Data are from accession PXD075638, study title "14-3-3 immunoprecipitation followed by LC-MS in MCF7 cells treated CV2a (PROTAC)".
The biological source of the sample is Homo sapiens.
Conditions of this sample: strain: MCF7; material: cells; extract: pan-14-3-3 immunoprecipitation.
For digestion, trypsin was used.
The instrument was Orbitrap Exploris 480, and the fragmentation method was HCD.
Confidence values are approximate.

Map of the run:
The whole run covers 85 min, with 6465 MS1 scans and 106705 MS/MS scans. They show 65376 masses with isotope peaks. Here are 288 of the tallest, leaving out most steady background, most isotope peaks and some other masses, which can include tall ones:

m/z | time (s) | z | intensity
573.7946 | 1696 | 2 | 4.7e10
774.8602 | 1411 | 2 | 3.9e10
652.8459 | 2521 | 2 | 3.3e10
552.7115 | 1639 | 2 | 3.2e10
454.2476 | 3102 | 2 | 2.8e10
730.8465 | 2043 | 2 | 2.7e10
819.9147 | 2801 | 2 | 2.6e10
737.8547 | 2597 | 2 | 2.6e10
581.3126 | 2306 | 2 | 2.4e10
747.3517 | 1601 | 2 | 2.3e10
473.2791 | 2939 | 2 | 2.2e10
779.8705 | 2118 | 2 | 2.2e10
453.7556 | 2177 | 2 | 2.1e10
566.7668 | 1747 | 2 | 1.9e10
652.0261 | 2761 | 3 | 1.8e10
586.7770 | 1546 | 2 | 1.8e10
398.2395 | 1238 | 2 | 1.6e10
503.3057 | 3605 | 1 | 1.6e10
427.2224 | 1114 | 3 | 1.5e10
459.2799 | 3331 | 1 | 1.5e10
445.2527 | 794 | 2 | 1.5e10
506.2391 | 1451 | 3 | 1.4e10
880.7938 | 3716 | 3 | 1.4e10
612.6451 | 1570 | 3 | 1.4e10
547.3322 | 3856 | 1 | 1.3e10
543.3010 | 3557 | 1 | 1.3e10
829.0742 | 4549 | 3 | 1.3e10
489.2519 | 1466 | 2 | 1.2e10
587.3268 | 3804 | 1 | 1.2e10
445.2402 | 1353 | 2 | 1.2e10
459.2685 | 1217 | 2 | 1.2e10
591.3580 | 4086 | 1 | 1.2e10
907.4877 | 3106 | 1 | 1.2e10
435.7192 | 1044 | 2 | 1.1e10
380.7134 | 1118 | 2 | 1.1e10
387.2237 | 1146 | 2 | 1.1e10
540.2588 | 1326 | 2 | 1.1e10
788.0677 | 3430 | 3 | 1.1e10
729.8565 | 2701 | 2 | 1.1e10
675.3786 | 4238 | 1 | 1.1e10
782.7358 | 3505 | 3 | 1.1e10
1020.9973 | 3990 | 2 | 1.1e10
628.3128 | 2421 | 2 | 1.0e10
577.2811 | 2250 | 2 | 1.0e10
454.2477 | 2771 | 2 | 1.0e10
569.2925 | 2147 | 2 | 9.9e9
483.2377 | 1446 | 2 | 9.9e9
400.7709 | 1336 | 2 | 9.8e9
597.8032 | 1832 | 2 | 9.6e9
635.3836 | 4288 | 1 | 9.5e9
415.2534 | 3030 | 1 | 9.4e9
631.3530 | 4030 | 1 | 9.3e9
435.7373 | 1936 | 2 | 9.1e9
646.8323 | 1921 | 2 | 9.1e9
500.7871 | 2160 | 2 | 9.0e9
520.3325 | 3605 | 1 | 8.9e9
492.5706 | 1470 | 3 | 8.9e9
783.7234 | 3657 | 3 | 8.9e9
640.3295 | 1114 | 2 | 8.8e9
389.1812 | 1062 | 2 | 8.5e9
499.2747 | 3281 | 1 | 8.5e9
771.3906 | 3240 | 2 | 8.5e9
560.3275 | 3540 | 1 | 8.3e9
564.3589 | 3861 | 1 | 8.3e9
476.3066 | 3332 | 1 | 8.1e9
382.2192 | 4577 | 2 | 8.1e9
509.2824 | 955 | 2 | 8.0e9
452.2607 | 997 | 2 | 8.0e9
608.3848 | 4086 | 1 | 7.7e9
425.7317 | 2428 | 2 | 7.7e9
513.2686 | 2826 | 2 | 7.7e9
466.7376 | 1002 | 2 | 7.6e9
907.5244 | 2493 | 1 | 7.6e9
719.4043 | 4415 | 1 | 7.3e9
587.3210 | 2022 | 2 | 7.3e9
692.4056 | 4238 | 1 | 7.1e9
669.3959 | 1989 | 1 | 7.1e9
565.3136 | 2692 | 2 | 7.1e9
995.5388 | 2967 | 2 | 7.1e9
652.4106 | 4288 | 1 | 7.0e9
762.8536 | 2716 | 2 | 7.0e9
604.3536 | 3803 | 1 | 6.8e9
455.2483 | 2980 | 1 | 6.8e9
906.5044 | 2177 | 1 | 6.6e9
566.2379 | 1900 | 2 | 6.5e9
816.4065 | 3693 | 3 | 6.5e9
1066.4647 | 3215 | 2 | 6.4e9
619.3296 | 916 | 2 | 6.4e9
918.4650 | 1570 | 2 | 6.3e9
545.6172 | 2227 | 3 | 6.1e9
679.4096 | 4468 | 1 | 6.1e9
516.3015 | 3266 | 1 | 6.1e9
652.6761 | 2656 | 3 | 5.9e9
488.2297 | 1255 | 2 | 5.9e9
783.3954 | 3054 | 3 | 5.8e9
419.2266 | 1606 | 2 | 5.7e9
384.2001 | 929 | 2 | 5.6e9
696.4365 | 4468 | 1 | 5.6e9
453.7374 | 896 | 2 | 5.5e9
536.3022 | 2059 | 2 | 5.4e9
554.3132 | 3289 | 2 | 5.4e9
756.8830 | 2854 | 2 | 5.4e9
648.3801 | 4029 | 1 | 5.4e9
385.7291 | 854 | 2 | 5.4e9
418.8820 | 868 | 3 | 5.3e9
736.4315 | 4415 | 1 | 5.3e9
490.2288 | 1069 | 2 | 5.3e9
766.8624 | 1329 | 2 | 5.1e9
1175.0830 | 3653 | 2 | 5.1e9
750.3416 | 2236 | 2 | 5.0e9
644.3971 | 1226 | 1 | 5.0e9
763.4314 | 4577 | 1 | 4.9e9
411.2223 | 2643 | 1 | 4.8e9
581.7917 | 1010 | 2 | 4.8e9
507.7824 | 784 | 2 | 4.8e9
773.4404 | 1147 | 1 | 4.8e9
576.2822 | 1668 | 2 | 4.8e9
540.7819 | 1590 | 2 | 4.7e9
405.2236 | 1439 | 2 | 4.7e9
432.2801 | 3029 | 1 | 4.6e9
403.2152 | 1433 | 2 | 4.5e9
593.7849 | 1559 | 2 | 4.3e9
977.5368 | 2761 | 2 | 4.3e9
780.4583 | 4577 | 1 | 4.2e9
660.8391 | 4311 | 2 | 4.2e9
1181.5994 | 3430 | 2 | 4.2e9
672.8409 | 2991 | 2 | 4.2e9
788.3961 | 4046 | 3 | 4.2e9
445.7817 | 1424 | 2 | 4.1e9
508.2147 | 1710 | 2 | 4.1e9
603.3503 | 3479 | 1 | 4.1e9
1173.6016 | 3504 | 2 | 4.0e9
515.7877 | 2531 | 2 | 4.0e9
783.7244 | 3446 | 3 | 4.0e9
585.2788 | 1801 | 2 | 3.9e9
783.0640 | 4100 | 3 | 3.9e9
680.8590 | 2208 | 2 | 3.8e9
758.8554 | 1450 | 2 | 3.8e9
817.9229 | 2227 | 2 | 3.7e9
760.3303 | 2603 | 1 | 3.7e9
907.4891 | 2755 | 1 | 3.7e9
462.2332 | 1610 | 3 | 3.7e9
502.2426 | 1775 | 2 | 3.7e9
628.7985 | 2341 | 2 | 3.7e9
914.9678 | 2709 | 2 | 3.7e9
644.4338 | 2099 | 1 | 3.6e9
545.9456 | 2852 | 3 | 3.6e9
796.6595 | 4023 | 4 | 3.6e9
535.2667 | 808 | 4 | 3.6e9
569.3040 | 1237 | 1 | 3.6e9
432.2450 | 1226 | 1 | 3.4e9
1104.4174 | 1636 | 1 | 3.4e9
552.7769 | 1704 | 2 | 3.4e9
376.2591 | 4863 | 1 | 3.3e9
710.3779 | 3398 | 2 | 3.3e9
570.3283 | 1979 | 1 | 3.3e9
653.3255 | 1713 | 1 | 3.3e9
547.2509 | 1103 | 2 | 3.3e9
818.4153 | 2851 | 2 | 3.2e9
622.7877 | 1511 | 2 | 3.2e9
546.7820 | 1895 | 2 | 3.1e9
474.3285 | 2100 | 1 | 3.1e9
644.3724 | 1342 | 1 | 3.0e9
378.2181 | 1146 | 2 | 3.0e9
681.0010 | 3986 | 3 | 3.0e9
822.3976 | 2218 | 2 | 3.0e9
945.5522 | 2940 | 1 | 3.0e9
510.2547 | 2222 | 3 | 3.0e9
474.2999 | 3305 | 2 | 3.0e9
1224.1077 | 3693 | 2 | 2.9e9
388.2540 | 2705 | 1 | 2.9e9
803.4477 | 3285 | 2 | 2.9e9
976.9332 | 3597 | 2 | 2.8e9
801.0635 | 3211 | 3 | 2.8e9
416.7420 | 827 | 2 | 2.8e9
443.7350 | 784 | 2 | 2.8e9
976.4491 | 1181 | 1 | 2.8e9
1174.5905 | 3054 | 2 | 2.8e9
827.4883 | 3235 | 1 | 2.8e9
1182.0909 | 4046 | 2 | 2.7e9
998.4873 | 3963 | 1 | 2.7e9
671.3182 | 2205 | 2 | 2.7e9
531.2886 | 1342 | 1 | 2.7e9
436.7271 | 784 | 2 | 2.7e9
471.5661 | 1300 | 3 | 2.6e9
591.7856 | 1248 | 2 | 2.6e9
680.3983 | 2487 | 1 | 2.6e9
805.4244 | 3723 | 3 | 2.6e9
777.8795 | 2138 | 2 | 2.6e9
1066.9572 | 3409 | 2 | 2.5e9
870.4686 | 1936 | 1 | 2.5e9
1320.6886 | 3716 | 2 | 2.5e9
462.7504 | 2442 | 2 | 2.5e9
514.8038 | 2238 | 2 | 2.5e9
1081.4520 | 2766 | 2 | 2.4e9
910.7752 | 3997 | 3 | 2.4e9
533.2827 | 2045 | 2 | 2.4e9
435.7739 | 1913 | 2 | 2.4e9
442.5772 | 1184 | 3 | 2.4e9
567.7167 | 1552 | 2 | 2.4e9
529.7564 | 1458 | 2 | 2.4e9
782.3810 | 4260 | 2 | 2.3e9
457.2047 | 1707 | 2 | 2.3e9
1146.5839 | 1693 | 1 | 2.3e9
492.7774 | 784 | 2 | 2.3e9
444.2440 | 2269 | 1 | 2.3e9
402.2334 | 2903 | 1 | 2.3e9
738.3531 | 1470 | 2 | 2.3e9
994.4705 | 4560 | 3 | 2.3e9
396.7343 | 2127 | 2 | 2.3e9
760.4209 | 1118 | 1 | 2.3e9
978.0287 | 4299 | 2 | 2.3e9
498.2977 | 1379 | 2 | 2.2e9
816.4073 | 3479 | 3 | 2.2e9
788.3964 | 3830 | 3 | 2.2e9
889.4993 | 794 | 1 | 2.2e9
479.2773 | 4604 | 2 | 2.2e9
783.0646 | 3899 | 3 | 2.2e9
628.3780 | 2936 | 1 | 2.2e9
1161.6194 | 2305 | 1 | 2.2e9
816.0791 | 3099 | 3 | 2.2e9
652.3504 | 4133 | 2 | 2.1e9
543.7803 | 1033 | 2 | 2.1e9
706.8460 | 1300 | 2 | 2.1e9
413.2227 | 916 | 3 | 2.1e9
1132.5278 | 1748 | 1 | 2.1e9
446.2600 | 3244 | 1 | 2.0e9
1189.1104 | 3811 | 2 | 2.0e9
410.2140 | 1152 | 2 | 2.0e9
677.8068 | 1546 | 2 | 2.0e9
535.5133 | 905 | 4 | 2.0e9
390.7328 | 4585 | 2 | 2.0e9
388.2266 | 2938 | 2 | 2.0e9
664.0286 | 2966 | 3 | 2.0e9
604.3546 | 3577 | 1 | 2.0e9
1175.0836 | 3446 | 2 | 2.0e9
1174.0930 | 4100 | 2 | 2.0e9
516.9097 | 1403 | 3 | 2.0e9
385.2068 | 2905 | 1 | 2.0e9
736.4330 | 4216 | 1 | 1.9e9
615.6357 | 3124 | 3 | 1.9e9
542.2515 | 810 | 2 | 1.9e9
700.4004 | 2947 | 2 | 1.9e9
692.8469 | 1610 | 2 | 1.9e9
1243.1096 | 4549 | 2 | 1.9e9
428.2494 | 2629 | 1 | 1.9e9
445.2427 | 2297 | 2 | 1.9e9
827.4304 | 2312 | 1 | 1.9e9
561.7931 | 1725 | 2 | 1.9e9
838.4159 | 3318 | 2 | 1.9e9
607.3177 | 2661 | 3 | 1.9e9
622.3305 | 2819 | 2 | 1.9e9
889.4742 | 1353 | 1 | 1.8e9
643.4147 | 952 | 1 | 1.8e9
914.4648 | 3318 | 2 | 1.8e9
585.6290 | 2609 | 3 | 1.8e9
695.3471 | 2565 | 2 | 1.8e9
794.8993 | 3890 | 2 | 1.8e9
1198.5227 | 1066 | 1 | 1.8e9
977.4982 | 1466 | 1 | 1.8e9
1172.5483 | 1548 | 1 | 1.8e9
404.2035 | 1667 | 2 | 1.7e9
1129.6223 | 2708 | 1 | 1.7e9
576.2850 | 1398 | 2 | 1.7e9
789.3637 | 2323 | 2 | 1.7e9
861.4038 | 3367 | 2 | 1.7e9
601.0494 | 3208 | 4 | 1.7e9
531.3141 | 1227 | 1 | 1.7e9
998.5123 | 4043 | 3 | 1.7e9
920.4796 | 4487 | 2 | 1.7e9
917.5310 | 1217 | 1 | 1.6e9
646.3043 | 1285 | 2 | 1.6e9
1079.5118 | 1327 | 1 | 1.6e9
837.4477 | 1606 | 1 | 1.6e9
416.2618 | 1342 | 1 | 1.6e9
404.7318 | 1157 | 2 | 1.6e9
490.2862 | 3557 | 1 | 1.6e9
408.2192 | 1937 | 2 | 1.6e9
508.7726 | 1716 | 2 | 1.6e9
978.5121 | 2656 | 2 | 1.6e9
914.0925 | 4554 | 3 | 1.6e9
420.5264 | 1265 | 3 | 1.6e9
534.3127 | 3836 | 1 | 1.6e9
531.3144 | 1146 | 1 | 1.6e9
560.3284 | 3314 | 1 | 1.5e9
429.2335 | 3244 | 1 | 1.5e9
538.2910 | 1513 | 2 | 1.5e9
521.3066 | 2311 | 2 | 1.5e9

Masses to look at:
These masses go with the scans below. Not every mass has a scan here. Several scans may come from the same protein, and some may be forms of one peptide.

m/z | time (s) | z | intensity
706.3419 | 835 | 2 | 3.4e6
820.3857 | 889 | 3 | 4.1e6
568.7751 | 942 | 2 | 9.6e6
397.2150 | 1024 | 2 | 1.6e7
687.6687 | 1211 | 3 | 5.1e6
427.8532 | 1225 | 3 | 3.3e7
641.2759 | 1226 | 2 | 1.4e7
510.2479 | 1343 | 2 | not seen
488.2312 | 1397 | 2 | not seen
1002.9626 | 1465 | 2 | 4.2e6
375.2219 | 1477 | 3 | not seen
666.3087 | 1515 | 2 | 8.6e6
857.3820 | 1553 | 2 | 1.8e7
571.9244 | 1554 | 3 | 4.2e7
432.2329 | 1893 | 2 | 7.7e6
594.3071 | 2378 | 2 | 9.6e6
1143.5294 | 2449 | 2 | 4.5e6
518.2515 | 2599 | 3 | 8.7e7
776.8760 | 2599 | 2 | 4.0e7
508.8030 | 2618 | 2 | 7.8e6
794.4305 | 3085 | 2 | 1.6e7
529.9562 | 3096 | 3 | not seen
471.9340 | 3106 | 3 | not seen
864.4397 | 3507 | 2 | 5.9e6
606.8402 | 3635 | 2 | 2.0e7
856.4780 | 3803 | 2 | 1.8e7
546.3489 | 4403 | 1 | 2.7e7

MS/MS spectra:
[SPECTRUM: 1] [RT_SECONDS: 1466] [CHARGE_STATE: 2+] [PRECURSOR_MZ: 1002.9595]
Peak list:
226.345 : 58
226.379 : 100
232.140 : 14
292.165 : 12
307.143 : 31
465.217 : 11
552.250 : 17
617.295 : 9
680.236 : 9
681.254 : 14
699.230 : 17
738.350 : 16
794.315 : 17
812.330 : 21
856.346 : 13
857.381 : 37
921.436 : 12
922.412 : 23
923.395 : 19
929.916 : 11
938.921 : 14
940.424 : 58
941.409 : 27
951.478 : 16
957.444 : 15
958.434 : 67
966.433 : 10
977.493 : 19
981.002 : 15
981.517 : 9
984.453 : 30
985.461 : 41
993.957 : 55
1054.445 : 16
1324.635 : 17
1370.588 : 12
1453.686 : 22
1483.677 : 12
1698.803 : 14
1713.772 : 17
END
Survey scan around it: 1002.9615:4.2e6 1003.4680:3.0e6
Candidate: YKTELC[+57.0215]RPFEESGTC[+57.0215]K [0.99]
Explained peaks:
292.165,b2
307.143,y2
465.217,y4
552.250,y5
857.381,y14++
921.436,y15++
929.916,b15++
951.478,b7
993.957,parent-H2O++
1054.445,y9
1324.635,b10
1370.588,y11
1453.686,b11
1483.677,y12
1698.803,b14
1713.772,y14

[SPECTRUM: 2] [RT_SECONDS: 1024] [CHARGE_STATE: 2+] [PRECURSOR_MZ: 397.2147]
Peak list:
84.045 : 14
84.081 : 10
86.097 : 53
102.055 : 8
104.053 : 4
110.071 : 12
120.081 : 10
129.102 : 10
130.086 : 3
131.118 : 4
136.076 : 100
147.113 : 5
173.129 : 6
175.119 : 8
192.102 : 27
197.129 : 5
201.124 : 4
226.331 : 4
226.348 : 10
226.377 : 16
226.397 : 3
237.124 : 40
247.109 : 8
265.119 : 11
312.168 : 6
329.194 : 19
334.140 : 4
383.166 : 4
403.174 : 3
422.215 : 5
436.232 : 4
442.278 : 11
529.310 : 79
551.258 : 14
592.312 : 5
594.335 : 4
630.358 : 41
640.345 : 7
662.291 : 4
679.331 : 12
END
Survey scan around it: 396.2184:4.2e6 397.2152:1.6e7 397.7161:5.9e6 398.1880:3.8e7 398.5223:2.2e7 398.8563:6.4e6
Candidate: YTSLGPR [0.99]
Explained peaks:
86.097,immonium L/I
136.076,immonium Y
173.129,int(SL-CO)
175.119,y1
201.124,int(SL)
237.124,a2
247.109,b2-H2O
265.119,b2
312.168,y3-NH3
329.194,y3
334.140,b3-H2O
442.278,y4
529.310,y5
630.358,y6

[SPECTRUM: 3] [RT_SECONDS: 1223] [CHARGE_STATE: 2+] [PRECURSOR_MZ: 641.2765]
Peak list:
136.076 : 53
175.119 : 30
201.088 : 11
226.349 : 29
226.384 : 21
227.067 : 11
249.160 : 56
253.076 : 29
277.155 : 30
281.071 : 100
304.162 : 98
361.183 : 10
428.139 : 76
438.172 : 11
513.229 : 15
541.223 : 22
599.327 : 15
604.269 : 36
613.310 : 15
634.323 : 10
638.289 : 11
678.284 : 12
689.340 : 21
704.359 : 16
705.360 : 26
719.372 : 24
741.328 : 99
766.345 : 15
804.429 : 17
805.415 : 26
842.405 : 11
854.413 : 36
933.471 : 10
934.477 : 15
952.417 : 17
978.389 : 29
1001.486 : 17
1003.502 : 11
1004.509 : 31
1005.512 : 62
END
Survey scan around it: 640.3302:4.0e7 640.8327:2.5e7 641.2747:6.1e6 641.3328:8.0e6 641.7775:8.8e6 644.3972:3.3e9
Candidate: C[+39.9949]HFIHNADER [0.75]
Explained peaks:
175.119,y1
253.076,a2
281.071,b2
304.162,y2
428.139,b3
438.172,int(HNAD)
513.229,a4
541.223,b4
604.269,y5
678.284,b5
741.328,y6
854.413,y7
978.389,b8
1001.486,y8

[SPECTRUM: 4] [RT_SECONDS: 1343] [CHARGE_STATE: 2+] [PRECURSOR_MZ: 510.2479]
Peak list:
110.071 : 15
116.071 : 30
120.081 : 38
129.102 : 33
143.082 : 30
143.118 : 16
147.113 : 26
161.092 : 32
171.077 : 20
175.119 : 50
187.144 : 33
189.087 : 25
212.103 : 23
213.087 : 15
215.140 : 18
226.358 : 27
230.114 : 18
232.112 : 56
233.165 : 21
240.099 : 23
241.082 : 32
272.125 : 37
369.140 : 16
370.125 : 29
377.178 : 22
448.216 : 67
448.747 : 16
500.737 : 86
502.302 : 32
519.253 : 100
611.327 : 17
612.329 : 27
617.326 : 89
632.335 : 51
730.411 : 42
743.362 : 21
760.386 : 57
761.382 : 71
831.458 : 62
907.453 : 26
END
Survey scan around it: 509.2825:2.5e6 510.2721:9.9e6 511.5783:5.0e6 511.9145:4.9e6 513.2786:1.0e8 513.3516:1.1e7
Candidate: EEQEAREK at M+1 [0.75]
Explained peaks:
129.102,y1-H2O
147.113,y1
241.082,b2-H2O
369.140,b3-H2O
370.125,b3-NH3
500.737,parent-H2O++
632.335,y5
743.362,y6-NH3
760.386,y6

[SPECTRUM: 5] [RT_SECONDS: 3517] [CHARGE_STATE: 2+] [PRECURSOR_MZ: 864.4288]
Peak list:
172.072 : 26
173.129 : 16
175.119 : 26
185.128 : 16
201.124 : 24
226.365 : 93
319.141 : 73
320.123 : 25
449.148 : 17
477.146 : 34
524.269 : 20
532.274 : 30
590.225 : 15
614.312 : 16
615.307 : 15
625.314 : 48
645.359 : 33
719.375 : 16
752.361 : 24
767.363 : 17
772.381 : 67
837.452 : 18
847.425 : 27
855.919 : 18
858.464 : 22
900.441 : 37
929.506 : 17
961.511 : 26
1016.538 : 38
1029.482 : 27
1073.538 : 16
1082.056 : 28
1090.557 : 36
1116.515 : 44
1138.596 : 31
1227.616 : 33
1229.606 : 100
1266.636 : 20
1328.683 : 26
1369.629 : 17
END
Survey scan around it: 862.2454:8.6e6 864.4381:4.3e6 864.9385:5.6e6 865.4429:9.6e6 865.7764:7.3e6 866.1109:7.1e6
Candidate: ALANMHESLEWLASR [0.90]
Explained peaks:
175.119,y1
185.128,b2
614.312,y10++
767.363,b7
772.381,y13++
855.919,parent-NH3++
961.511,y8
1073.538,y9-NH3
1090.557,y9
1227.616,y10

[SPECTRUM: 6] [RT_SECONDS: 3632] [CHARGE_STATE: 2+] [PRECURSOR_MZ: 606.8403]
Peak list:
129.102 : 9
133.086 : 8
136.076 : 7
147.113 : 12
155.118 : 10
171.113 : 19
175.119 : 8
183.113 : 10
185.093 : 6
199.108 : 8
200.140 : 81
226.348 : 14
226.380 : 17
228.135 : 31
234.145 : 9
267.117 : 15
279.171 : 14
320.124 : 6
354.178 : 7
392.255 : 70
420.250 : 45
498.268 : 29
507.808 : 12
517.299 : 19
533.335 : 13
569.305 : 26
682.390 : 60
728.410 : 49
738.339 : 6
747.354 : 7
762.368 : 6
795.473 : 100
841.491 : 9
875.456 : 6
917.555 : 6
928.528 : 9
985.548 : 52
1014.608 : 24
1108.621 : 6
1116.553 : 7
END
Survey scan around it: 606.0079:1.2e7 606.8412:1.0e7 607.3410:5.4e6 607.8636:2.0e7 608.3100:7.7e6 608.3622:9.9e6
Candidate: NLGSLPWQGLK [0.99]
Explained peaks:
129.102,y1-H2O
147.113,y1
200.140,a2
228.135,b2
354.178,b4-H2O
728.410,y6
841.491,y7
928.528,y8
985.548,y9

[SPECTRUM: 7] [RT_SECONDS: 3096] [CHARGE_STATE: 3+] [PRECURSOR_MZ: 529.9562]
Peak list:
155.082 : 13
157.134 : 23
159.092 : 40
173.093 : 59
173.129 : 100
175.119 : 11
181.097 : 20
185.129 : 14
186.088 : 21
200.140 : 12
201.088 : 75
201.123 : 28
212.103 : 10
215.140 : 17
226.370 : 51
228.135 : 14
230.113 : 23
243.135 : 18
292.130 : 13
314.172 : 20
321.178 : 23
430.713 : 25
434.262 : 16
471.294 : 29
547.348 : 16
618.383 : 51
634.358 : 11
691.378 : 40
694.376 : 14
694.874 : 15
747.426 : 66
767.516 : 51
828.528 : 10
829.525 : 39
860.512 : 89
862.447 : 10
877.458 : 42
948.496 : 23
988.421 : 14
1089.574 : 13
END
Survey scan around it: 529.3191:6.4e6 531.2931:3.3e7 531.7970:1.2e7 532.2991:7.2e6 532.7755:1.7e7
Candidate: SLANLNLNNMLDKK [0.90]
Explained peaks:
173.129,a2
201.123,b2
634.358,y5
694.376,y12++
694.874,y12++ isotope
862.447,y7
1089.574,y9

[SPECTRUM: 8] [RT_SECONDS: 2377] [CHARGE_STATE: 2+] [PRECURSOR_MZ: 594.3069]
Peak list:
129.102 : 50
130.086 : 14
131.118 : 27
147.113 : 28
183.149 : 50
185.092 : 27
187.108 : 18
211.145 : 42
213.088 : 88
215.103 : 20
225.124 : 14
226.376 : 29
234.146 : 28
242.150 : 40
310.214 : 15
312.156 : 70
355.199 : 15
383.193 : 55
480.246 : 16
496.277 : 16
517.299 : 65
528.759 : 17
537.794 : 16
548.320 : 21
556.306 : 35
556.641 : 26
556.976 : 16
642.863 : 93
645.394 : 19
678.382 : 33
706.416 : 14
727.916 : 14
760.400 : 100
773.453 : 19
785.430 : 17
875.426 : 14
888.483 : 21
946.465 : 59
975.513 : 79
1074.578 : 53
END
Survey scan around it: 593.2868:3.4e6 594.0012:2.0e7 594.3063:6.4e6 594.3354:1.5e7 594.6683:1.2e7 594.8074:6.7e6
Candidate: IQADPDYLPR [0.90]
Explained peaks:
225.124,b2-NH3
242.150,b2
528.759,y9-H2O++
548.320,y4
760.400,y6
875.426,y7
946.465,y8
Probable second peptide in the scan: IPDVAPIVSDQKPSVSK/3 at m/z 594.00, with y1 147.113, b2 211.145, y2 234.146, b5 496.277, y5 517.299, y6 645.394, b7 706.416, y7 773.453, y8 888.483, y9 975.513, y10 1074.578

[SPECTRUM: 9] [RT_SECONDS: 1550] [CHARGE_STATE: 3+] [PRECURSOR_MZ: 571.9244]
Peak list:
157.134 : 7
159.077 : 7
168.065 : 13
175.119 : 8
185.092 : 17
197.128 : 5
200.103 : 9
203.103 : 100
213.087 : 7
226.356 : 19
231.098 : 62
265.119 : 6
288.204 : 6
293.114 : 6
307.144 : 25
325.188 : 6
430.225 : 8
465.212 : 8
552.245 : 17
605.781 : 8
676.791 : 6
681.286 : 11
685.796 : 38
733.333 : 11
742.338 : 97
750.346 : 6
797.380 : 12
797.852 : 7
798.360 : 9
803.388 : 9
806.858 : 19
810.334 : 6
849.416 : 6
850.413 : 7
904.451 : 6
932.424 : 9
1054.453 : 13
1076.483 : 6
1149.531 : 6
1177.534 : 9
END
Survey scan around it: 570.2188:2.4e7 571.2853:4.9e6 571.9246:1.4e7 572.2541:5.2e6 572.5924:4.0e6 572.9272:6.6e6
Compared with scan 1, this peptide measures about 291.15 Da lighter. Shared peaks include that scan's y2, y4, y5 and y9.
Candidate: TELC[+57.0215]RPFEESGTC[+57.0215]K [0.99]
Explained peaks:
159.077,int(GT)
203.103,a2
213.087,b2-H2O
231.098,b2
307.144,y2
430.225,int(LC[+57.0215]R)
465.212,y4
552.245,y5
605.781,y10++
676.791,y11-H2O++
681.286,y6
685.796,y11++
733.333,y12-H2O++
742.338,y12++
797.852,y13-H2O++
798.360,y13-H2O++ isotope
806.858,y13++
810.334,y7
1054.453,y9

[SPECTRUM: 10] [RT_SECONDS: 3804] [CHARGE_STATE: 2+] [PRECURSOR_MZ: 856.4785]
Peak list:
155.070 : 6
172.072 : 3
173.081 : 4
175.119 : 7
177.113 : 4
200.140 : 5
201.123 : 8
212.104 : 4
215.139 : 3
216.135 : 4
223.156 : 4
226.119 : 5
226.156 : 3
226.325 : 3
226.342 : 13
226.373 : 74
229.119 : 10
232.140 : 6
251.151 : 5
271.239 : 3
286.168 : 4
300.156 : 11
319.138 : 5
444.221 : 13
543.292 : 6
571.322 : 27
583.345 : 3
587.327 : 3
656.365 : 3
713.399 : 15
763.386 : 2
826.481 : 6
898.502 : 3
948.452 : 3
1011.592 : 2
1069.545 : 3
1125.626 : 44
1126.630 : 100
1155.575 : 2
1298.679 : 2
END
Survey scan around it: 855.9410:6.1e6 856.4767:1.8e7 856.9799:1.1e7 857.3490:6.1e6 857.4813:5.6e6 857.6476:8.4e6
Candidate: N[+0.9840]LKWIGLDLSNGKPR [0.75]
Explained peaks:
175.119,y1
201.123,a2
229.119,b2
543.292,b4
713.399,b6
826.481,b7

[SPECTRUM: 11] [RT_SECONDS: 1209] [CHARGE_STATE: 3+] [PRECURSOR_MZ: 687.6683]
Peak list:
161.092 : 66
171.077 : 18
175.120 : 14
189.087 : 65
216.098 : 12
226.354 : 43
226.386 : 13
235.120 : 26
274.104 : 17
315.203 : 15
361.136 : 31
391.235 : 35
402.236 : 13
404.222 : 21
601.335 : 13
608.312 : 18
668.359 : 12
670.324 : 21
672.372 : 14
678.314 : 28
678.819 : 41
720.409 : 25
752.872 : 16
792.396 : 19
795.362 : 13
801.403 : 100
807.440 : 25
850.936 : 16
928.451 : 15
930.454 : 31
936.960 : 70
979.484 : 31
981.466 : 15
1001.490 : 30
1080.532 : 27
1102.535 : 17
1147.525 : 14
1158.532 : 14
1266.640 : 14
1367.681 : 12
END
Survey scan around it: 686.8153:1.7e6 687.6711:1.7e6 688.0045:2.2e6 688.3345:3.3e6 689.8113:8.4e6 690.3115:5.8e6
Candidate: STGDVPHTSVTGDSGSGKPFK [0.99]
Explained peaks:
161.092,a2
171.077,b2-H2O
189.087,b2
235.120,int(PH)
274.104,int(TGD)
361.136,b4
391.235,y3
404.222,y8++
720.409,y7
752.872,y15++
792.396,y16-H2O++
795.362,b8
801.403,y16++
807.440,y8
850.936,y17++
928.451,y19-NH3++
936.960,y19++
979.484,y10
981.466,b10
1080.532,y11
1266.640,y13
1367.681,y14

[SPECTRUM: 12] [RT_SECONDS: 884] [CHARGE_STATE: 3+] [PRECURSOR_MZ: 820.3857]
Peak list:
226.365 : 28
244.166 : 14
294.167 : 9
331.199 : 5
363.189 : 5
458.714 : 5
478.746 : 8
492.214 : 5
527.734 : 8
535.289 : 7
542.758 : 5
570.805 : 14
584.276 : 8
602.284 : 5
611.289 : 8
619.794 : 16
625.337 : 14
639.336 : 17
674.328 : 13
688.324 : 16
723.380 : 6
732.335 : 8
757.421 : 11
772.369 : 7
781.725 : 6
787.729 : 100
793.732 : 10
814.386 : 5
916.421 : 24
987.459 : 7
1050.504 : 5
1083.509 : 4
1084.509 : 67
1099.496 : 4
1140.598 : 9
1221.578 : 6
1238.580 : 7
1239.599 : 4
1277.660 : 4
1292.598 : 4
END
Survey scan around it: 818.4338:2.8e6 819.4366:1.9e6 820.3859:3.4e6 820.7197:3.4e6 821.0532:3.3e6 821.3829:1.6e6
Candidate: RHS[+79.9663]ASNLHALAHPAPSPGSC[+57.0215]SPK [0.65] / RHSAS[+79.9663]NLHALAHPAPSPGSC[+57.0215]SPK [0.25]
Explained peaks for the first candidate:
244.166,y2
294.167,b2
331.199,y3
363.189,b3-H3PO4
458.714,y9++
478.746,b9-H3PO4++
492.214,b8++
527.734,b9++
535.289,b10-H3PO4++
542.758,y11++
570.805,b11-H3PO4++
584.276,b10++
602.284,y12-H2O++
611.289,y12++
619.794,b11++
639.336,b12-H3PO4++
688.324,b12++
723.380,b14-H3PO4++
732.335,y7
772.369,b14++
787.729,parent-H3PO4+++
814.386,parent-H2O+++
916.421,y9
987.459,y10
1084.509,y11
1099.496,b21-H2O++
1140.598,b11-H3PO4
1221.578,y12
1238.580,b11
1277.660,b12-H3PO4
1292.598,y13

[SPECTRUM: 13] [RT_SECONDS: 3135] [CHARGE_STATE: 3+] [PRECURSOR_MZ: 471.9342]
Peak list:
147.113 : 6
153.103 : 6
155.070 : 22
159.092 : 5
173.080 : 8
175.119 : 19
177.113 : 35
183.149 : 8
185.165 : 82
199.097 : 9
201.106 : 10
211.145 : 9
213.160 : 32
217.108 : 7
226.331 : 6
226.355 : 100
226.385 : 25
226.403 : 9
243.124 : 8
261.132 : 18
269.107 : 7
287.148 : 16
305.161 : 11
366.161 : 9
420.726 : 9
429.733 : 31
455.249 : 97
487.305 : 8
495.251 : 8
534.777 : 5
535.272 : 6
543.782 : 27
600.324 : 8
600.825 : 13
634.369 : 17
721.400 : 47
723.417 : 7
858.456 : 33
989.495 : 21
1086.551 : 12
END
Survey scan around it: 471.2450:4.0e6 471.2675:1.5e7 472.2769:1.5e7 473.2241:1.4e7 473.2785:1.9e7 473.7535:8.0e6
Candidate: no peptide assigned

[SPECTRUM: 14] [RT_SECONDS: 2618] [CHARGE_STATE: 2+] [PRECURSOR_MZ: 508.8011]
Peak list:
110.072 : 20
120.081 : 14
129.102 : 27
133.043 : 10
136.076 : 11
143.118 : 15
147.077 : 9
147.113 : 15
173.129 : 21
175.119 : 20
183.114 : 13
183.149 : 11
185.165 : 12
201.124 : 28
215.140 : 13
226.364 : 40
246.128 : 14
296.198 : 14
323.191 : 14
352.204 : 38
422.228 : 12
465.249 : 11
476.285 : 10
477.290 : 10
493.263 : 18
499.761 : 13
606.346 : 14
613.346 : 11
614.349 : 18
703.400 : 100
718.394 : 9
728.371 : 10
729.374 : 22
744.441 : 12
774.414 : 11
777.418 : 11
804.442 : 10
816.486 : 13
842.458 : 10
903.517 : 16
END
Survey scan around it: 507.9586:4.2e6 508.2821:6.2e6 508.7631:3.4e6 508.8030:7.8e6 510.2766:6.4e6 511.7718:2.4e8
Candidate: LSLPLASTSK [0.99]
Explained peaks:
129.102,y1-H2O
147.113,y1
173.129,a2
183.114,b2-H2O
201.124,b2
296.198,b3-H2O
352.204,y7++
422.228,y4
493.263,y5
606.346,y6
703.400,y7
816.486,y8
903.517,y9

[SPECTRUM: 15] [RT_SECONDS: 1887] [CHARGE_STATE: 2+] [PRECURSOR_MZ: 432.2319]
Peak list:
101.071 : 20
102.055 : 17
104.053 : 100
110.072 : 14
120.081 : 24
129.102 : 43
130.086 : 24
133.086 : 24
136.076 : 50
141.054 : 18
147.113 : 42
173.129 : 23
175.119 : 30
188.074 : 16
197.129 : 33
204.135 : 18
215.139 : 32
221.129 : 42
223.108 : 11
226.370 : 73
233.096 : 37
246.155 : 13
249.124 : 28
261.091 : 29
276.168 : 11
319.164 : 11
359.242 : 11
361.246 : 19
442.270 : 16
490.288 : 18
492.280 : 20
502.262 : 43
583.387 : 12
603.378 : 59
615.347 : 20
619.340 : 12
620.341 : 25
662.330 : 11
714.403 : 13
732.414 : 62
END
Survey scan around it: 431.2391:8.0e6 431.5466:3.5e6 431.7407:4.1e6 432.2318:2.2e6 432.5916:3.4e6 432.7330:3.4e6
Candidate: MELETIK [0.99]
Explained peaks:
102.055,immonium E
104.053,immonium M
129.102,y1-H2O
130.086,y1-NH3
147.113,y1
233.096,a2
261.091,b2
361.246,y3
490.288,y4
603.378,y5
714.403,y6-H2O
732.414,y6

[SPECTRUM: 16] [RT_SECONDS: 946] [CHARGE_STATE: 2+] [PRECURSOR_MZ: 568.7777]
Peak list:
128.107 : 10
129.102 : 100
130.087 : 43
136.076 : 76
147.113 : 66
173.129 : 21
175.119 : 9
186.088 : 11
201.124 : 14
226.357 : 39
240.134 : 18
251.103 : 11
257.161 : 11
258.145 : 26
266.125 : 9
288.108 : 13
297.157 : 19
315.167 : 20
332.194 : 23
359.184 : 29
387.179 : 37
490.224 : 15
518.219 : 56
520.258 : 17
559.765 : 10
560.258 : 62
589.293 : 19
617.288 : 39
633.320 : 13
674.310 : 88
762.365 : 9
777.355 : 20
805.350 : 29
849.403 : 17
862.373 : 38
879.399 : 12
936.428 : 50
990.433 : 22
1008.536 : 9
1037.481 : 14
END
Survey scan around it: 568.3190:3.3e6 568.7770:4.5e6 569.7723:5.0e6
Candidate: VTSSETDEIR [0.99]
Explained peaks:
173.129,a2
175.119,y1
201.124,b2
559.765,parent-H2O++
560.258,parent-NH3++
633.320,y5
762.365,y6
849.403,y7
936.428,y8
1037.481,y9

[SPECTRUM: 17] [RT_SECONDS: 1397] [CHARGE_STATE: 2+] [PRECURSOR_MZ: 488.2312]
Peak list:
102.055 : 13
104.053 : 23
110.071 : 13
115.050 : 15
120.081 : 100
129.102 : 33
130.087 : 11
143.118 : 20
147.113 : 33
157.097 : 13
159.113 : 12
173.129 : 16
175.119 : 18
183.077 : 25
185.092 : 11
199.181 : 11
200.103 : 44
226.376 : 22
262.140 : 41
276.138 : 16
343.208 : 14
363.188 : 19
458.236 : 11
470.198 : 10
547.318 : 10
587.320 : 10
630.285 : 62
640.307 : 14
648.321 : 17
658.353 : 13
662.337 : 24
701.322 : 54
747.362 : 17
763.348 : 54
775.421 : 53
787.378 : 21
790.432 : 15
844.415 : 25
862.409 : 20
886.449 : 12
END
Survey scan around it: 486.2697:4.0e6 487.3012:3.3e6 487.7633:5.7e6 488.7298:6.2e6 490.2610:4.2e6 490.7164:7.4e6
Candidate: MGEASDLPR [0.90]
Explained peaks:
102.055,immonium E
104.053,immonium M
175.119,y1
587.320,y5
658.353,y6
844.415,y8

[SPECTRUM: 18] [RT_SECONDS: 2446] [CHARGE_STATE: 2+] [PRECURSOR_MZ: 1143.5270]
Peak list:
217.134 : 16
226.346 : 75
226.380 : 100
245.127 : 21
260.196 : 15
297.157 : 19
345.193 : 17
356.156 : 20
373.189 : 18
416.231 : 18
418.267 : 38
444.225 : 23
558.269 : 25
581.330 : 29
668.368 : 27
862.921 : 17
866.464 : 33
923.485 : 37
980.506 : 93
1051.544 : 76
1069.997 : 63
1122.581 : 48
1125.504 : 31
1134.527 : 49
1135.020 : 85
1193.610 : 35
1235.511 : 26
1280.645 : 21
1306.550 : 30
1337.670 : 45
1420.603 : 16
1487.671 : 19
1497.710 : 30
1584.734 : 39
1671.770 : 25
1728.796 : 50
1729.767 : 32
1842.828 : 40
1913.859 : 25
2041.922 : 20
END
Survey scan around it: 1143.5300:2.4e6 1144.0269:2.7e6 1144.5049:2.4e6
Candidate: FPGAANGSSC[+57.0215]GSAAAGGPTSYGTLK [0.99]
Explained peaks:
217.134,a2
245.127,b2
260.196,y2
297.157,int(PGAA)
345.193,a4
373.189,b4
416.231,a5
418.267,y4
444.225,b5
558.269,b6
581.330,y5
668.368,y6
866.464,y8
923.485,y9
980.506,y10
1051.544,y11
1069.997,y24++
1122.581,y12
1134.527,parent-H2O++
1135.020,parent-NH3++
1193.610,y13
1235.511,b14
1280.645,y14
1306.550,b15
1337.670,y15
1420.603,b17
1497.710,y16
1584.734,y17
1671.770,y18
1728.796,y19
1842.828,y20
1913.859,y21
2041.922,y23

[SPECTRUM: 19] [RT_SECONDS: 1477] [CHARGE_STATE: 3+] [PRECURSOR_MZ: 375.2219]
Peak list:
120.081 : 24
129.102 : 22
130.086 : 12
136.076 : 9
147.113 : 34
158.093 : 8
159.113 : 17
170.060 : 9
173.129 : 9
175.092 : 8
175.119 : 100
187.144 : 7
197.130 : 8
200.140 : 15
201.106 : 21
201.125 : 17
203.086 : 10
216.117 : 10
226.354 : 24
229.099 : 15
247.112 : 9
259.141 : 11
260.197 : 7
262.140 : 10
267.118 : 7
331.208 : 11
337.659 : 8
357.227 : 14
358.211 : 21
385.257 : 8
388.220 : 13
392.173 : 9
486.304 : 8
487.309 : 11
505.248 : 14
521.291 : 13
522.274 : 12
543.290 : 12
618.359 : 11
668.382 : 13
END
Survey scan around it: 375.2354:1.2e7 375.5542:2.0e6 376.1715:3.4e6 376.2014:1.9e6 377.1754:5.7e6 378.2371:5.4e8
Candidate: LSAHTILPGSK [0.90]
Explained peaks:
129.102,y1-H2O
130.086,y1-NH3
147.113,y1
173.129,a2
201.125,b2
388.220,y4

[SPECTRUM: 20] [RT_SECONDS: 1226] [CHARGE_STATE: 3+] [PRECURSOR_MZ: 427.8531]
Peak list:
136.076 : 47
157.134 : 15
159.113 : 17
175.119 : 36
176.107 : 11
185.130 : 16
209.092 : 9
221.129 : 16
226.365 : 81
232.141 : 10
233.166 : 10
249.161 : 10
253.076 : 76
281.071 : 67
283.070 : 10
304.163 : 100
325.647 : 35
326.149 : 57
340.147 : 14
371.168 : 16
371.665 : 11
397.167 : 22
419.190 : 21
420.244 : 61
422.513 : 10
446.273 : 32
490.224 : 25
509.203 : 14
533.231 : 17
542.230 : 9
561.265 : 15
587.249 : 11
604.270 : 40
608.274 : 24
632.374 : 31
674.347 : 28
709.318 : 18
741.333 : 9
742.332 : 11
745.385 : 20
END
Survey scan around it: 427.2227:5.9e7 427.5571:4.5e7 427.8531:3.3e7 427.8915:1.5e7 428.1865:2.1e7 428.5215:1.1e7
Candidate: C[+39.9949]HFIHNADER [0.75]
Explained peaks:
175.119,y1
253.076,a2
281.071,b2
304.163,y2
371.168,y6++
419.190,y3
490.224,y4
561.265,y9-NH3++
587.249,y5-NH3
604.270,y5
741.333,y6

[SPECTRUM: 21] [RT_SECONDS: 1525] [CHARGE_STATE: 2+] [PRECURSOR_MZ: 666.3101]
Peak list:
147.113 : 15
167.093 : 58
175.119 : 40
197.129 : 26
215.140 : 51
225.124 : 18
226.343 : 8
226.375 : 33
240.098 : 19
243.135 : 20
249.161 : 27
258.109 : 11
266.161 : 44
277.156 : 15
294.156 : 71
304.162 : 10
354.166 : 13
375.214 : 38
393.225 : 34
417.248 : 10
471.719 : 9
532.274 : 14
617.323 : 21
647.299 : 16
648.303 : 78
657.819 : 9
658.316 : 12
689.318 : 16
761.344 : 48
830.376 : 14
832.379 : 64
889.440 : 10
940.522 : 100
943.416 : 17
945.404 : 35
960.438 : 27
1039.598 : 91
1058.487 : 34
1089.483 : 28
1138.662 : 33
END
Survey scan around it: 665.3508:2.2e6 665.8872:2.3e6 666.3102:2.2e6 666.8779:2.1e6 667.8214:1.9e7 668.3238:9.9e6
Candidate: ELEQANDDLER [0.99]
Explained peaks:
175.119,y1
215.140,a2
225.124,b2-H2O
243.135,b2
304.162,y2
354.166,b3-H2O
417.248,y3
471.719,y8-H2O++
532.274,y4
647.299,y5
761.344,y6
832.379,y7
943.416,y8-NH3
960.438,y8
1089.483,y9

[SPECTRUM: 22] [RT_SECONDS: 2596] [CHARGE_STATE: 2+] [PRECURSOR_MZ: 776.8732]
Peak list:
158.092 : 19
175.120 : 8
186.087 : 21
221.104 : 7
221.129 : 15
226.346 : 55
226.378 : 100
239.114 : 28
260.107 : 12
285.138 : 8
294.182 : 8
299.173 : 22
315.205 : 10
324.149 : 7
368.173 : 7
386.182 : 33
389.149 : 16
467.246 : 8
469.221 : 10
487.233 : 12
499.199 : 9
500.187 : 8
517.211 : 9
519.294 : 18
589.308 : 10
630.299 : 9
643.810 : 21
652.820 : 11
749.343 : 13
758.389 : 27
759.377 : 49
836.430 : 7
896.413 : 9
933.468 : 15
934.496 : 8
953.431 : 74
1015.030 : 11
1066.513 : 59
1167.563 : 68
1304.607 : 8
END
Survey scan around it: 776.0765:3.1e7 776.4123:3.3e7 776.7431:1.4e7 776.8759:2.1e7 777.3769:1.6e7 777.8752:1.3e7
Candidate: TFHTIGFC[+57.0215]PYGPR [0.99]
Explained peaks:
158.092,y1-NH3
175.120,y1
221.104,int(HT-H2O)
221.129,a2
239.114,int(HT)
285.138,int(FH)
368.173,b3-H2O
386.182,b3
469.221,b4-H2O
487.233,b4
589.308,y5
643.810,y11-H2O++
652.820,y11++
749.343,y6
896.413,y7
953.431,y8
1066.513,y9
1167.563,y10
1304.607,y11

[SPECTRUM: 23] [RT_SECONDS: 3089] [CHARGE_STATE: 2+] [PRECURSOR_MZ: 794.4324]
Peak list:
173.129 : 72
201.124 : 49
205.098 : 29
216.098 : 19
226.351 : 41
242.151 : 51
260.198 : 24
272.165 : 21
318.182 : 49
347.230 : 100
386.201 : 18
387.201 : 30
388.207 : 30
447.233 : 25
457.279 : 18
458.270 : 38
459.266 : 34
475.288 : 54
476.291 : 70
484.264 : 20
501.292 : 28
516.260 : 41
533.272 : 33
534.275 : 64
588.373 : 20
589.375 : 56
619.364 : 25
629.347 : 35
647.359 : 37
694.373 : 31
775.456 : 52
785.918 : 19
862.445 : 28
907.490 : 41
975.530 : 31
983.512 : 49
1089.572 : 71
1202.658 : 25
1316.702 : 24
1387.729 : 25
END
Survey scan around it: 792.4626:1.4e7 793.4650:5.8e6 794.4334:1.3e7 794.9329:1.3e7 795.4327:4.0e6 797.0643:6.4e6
Same neutral mass as scan 7, in a different charge state and at about the same time. Shared peaks include scan 7's b2, y7, y9 and y12++.
Candidate: SLANLNLNNMLDKK [0.90]
Explained peaks:
173.129,a2
201.124,b2
386.201,b4
694.373,y12++
785.918,parent-NH3++
862.445,y7
975.530,y8
1089.572,y9
1202.658,y10
1316.702,y11
1387.729,y12

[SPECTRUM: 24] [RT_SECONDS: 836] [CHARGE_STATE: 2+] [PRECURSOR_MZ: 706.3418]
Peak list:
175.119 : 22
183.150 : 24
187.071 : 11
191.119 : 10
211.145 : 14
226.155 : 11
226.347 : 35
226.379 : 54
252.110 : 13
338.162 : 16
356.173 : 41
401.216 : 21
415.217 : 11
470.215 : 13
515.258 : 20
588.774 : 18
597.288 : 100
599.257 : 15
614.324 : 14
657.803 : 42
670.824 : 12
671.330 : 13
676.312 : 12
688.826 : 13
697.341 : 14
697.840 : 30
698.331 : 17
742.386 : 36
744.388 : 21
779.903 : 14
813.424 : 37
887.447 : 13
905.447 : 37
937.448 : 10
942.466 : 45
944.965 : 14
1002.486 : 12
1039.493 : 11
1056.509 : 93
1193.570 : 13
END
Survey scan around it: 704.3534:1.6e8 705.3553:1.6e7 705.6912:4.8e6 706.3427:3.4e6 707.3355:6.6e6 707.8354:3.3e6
Candidate: AFHNEAQVNPER [0.99]
Explained peaks:
175.119,y1
191.119,a2
252.110,int(HN)
338.162,b3-H2O
356.173,b3
401.216,y3
470.215,b4
515.258,y4
588.774,y10-NH3++
597.288,y10++
599.257,b5
614.324,y5
670.824,y11++
671.330,y11++ isotope
697.341,parent-H2O++
742.386,y6
813.424,y7
942.466,y8
1056.509,y9
1193.570,y10

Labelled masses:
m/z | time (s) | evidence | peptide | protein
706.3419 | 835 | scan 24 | AFHNEAQVNPER | TCP1
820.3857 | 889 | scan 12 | RHS[+79.9663]ASNLHALAHPAPSPGSC[+57.0215]SPK (site uncertain) | ZFP36L2
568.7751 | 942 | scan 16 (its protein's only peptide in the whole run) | VTSSETDEIR | SLC9A2 (rests on one peptide)
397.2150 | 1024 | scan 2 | YTSLGPR | USP8
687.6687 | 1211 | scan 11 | STGDVPHTSVTGDSGSGKPFK | USP8
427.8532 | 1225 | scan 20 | C[+39.9949]HFIHNADER (uncertain) | ZFP36L2, if the peptide is right
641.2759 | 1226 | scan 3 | C[+39.9949]HFIHNADER (uncertain) | ZFP36L2, if the peptide is right
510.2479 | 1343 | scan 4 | EEQEAREK at M+1 (uncertain) | -
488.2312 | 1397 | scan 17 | MGEASDLPR | ANKRD11
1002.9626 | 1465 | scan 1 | YKTELC[+57.0215]RPFEESGTC[+57.0215]K | ZFP36L2
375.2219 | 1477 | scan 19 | LSAHTILPGSK | ANKRD11
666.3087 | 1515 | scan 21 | ELEQANDDLER | NDE1 (or a close relative)
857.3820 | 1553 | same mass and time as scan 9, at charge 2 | TELC[+57.0215]RPFEESGTC[+57.0215]K | ZFP36L2
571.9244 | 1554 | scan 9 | TELC[+57.0215]RPFEESGTC[+57.0215]K | ZFP36L2
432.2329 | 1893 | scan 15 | MELETIK | NDE1
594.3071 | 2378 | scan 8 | IQADPDYLPR | TESK2
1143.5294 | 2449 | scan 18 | FPGAANGSSC[+57.0215]GSAAAGGPTSYGTLK | ZFP36L2
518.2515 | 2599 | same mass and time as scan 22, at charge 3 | TFHTIGFC[+57.0215]PYGPR | ZFP36L2 (or a close relative)
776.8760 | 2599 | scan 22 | TFHTIGFC[+57.0215]PYGPR | ZFP36L2 (or a close relative)
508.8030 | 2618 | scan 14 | LSLPLASTSK | USP8
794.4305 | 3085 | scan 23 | SLANLNLNNMLDKK | ZFP36L2
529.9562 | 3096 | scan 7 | SLANLNLNNMLDKK | ZFP36L2
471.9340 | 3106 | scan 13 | unlabelled | -
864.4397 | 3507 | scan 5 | ALANMHESLEWLASR | EXOC4
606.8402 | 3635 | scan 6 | NLGSLPWQGLK | CSNK1D (or a close relative)
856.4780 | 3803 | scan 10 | N[+0.9840]LKWIGLDLSNGKPR (uncertain) | TCP1, if the peptide is right
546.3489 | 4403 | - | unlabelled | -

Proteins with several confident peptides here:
- Scans 1, 7, 9, 12, 18, 22 and 23: 6 peptides of mRNA decay activator protein ZFP36L2 (ZFP36L2, P47974). These scans cover residues 21-34, 55-102, 154-169 and 199-211 of its 494 residues. 1 of the peptides could also come from a close relative. Scans 3 and 20 may belong here too.
- Scans 2, 11 and 14: 3 peptides of Ubiquitin carboxyl-terminal hydrolase 8 (USP8, P40818). These scans cover residues 584-604, 952-961 and 1106-1112 of its 1118 residues.
- Scans 15 and 21: 2 peptides of Nuclear distribution protein nudE homolog 1 (NDE1, Q9NXR1). These scans cover residues 73-79 and 116-126 of its 335 residues. 1 of the peptides could also come from a close relative.
- Scans 17 and 19: 2 peptides of Ankyrin repeat domain-containing protein 11 (ANKRD11, Q6UB99). These scans cover residues 428-438 and 1137-1145 of its 2663 residues.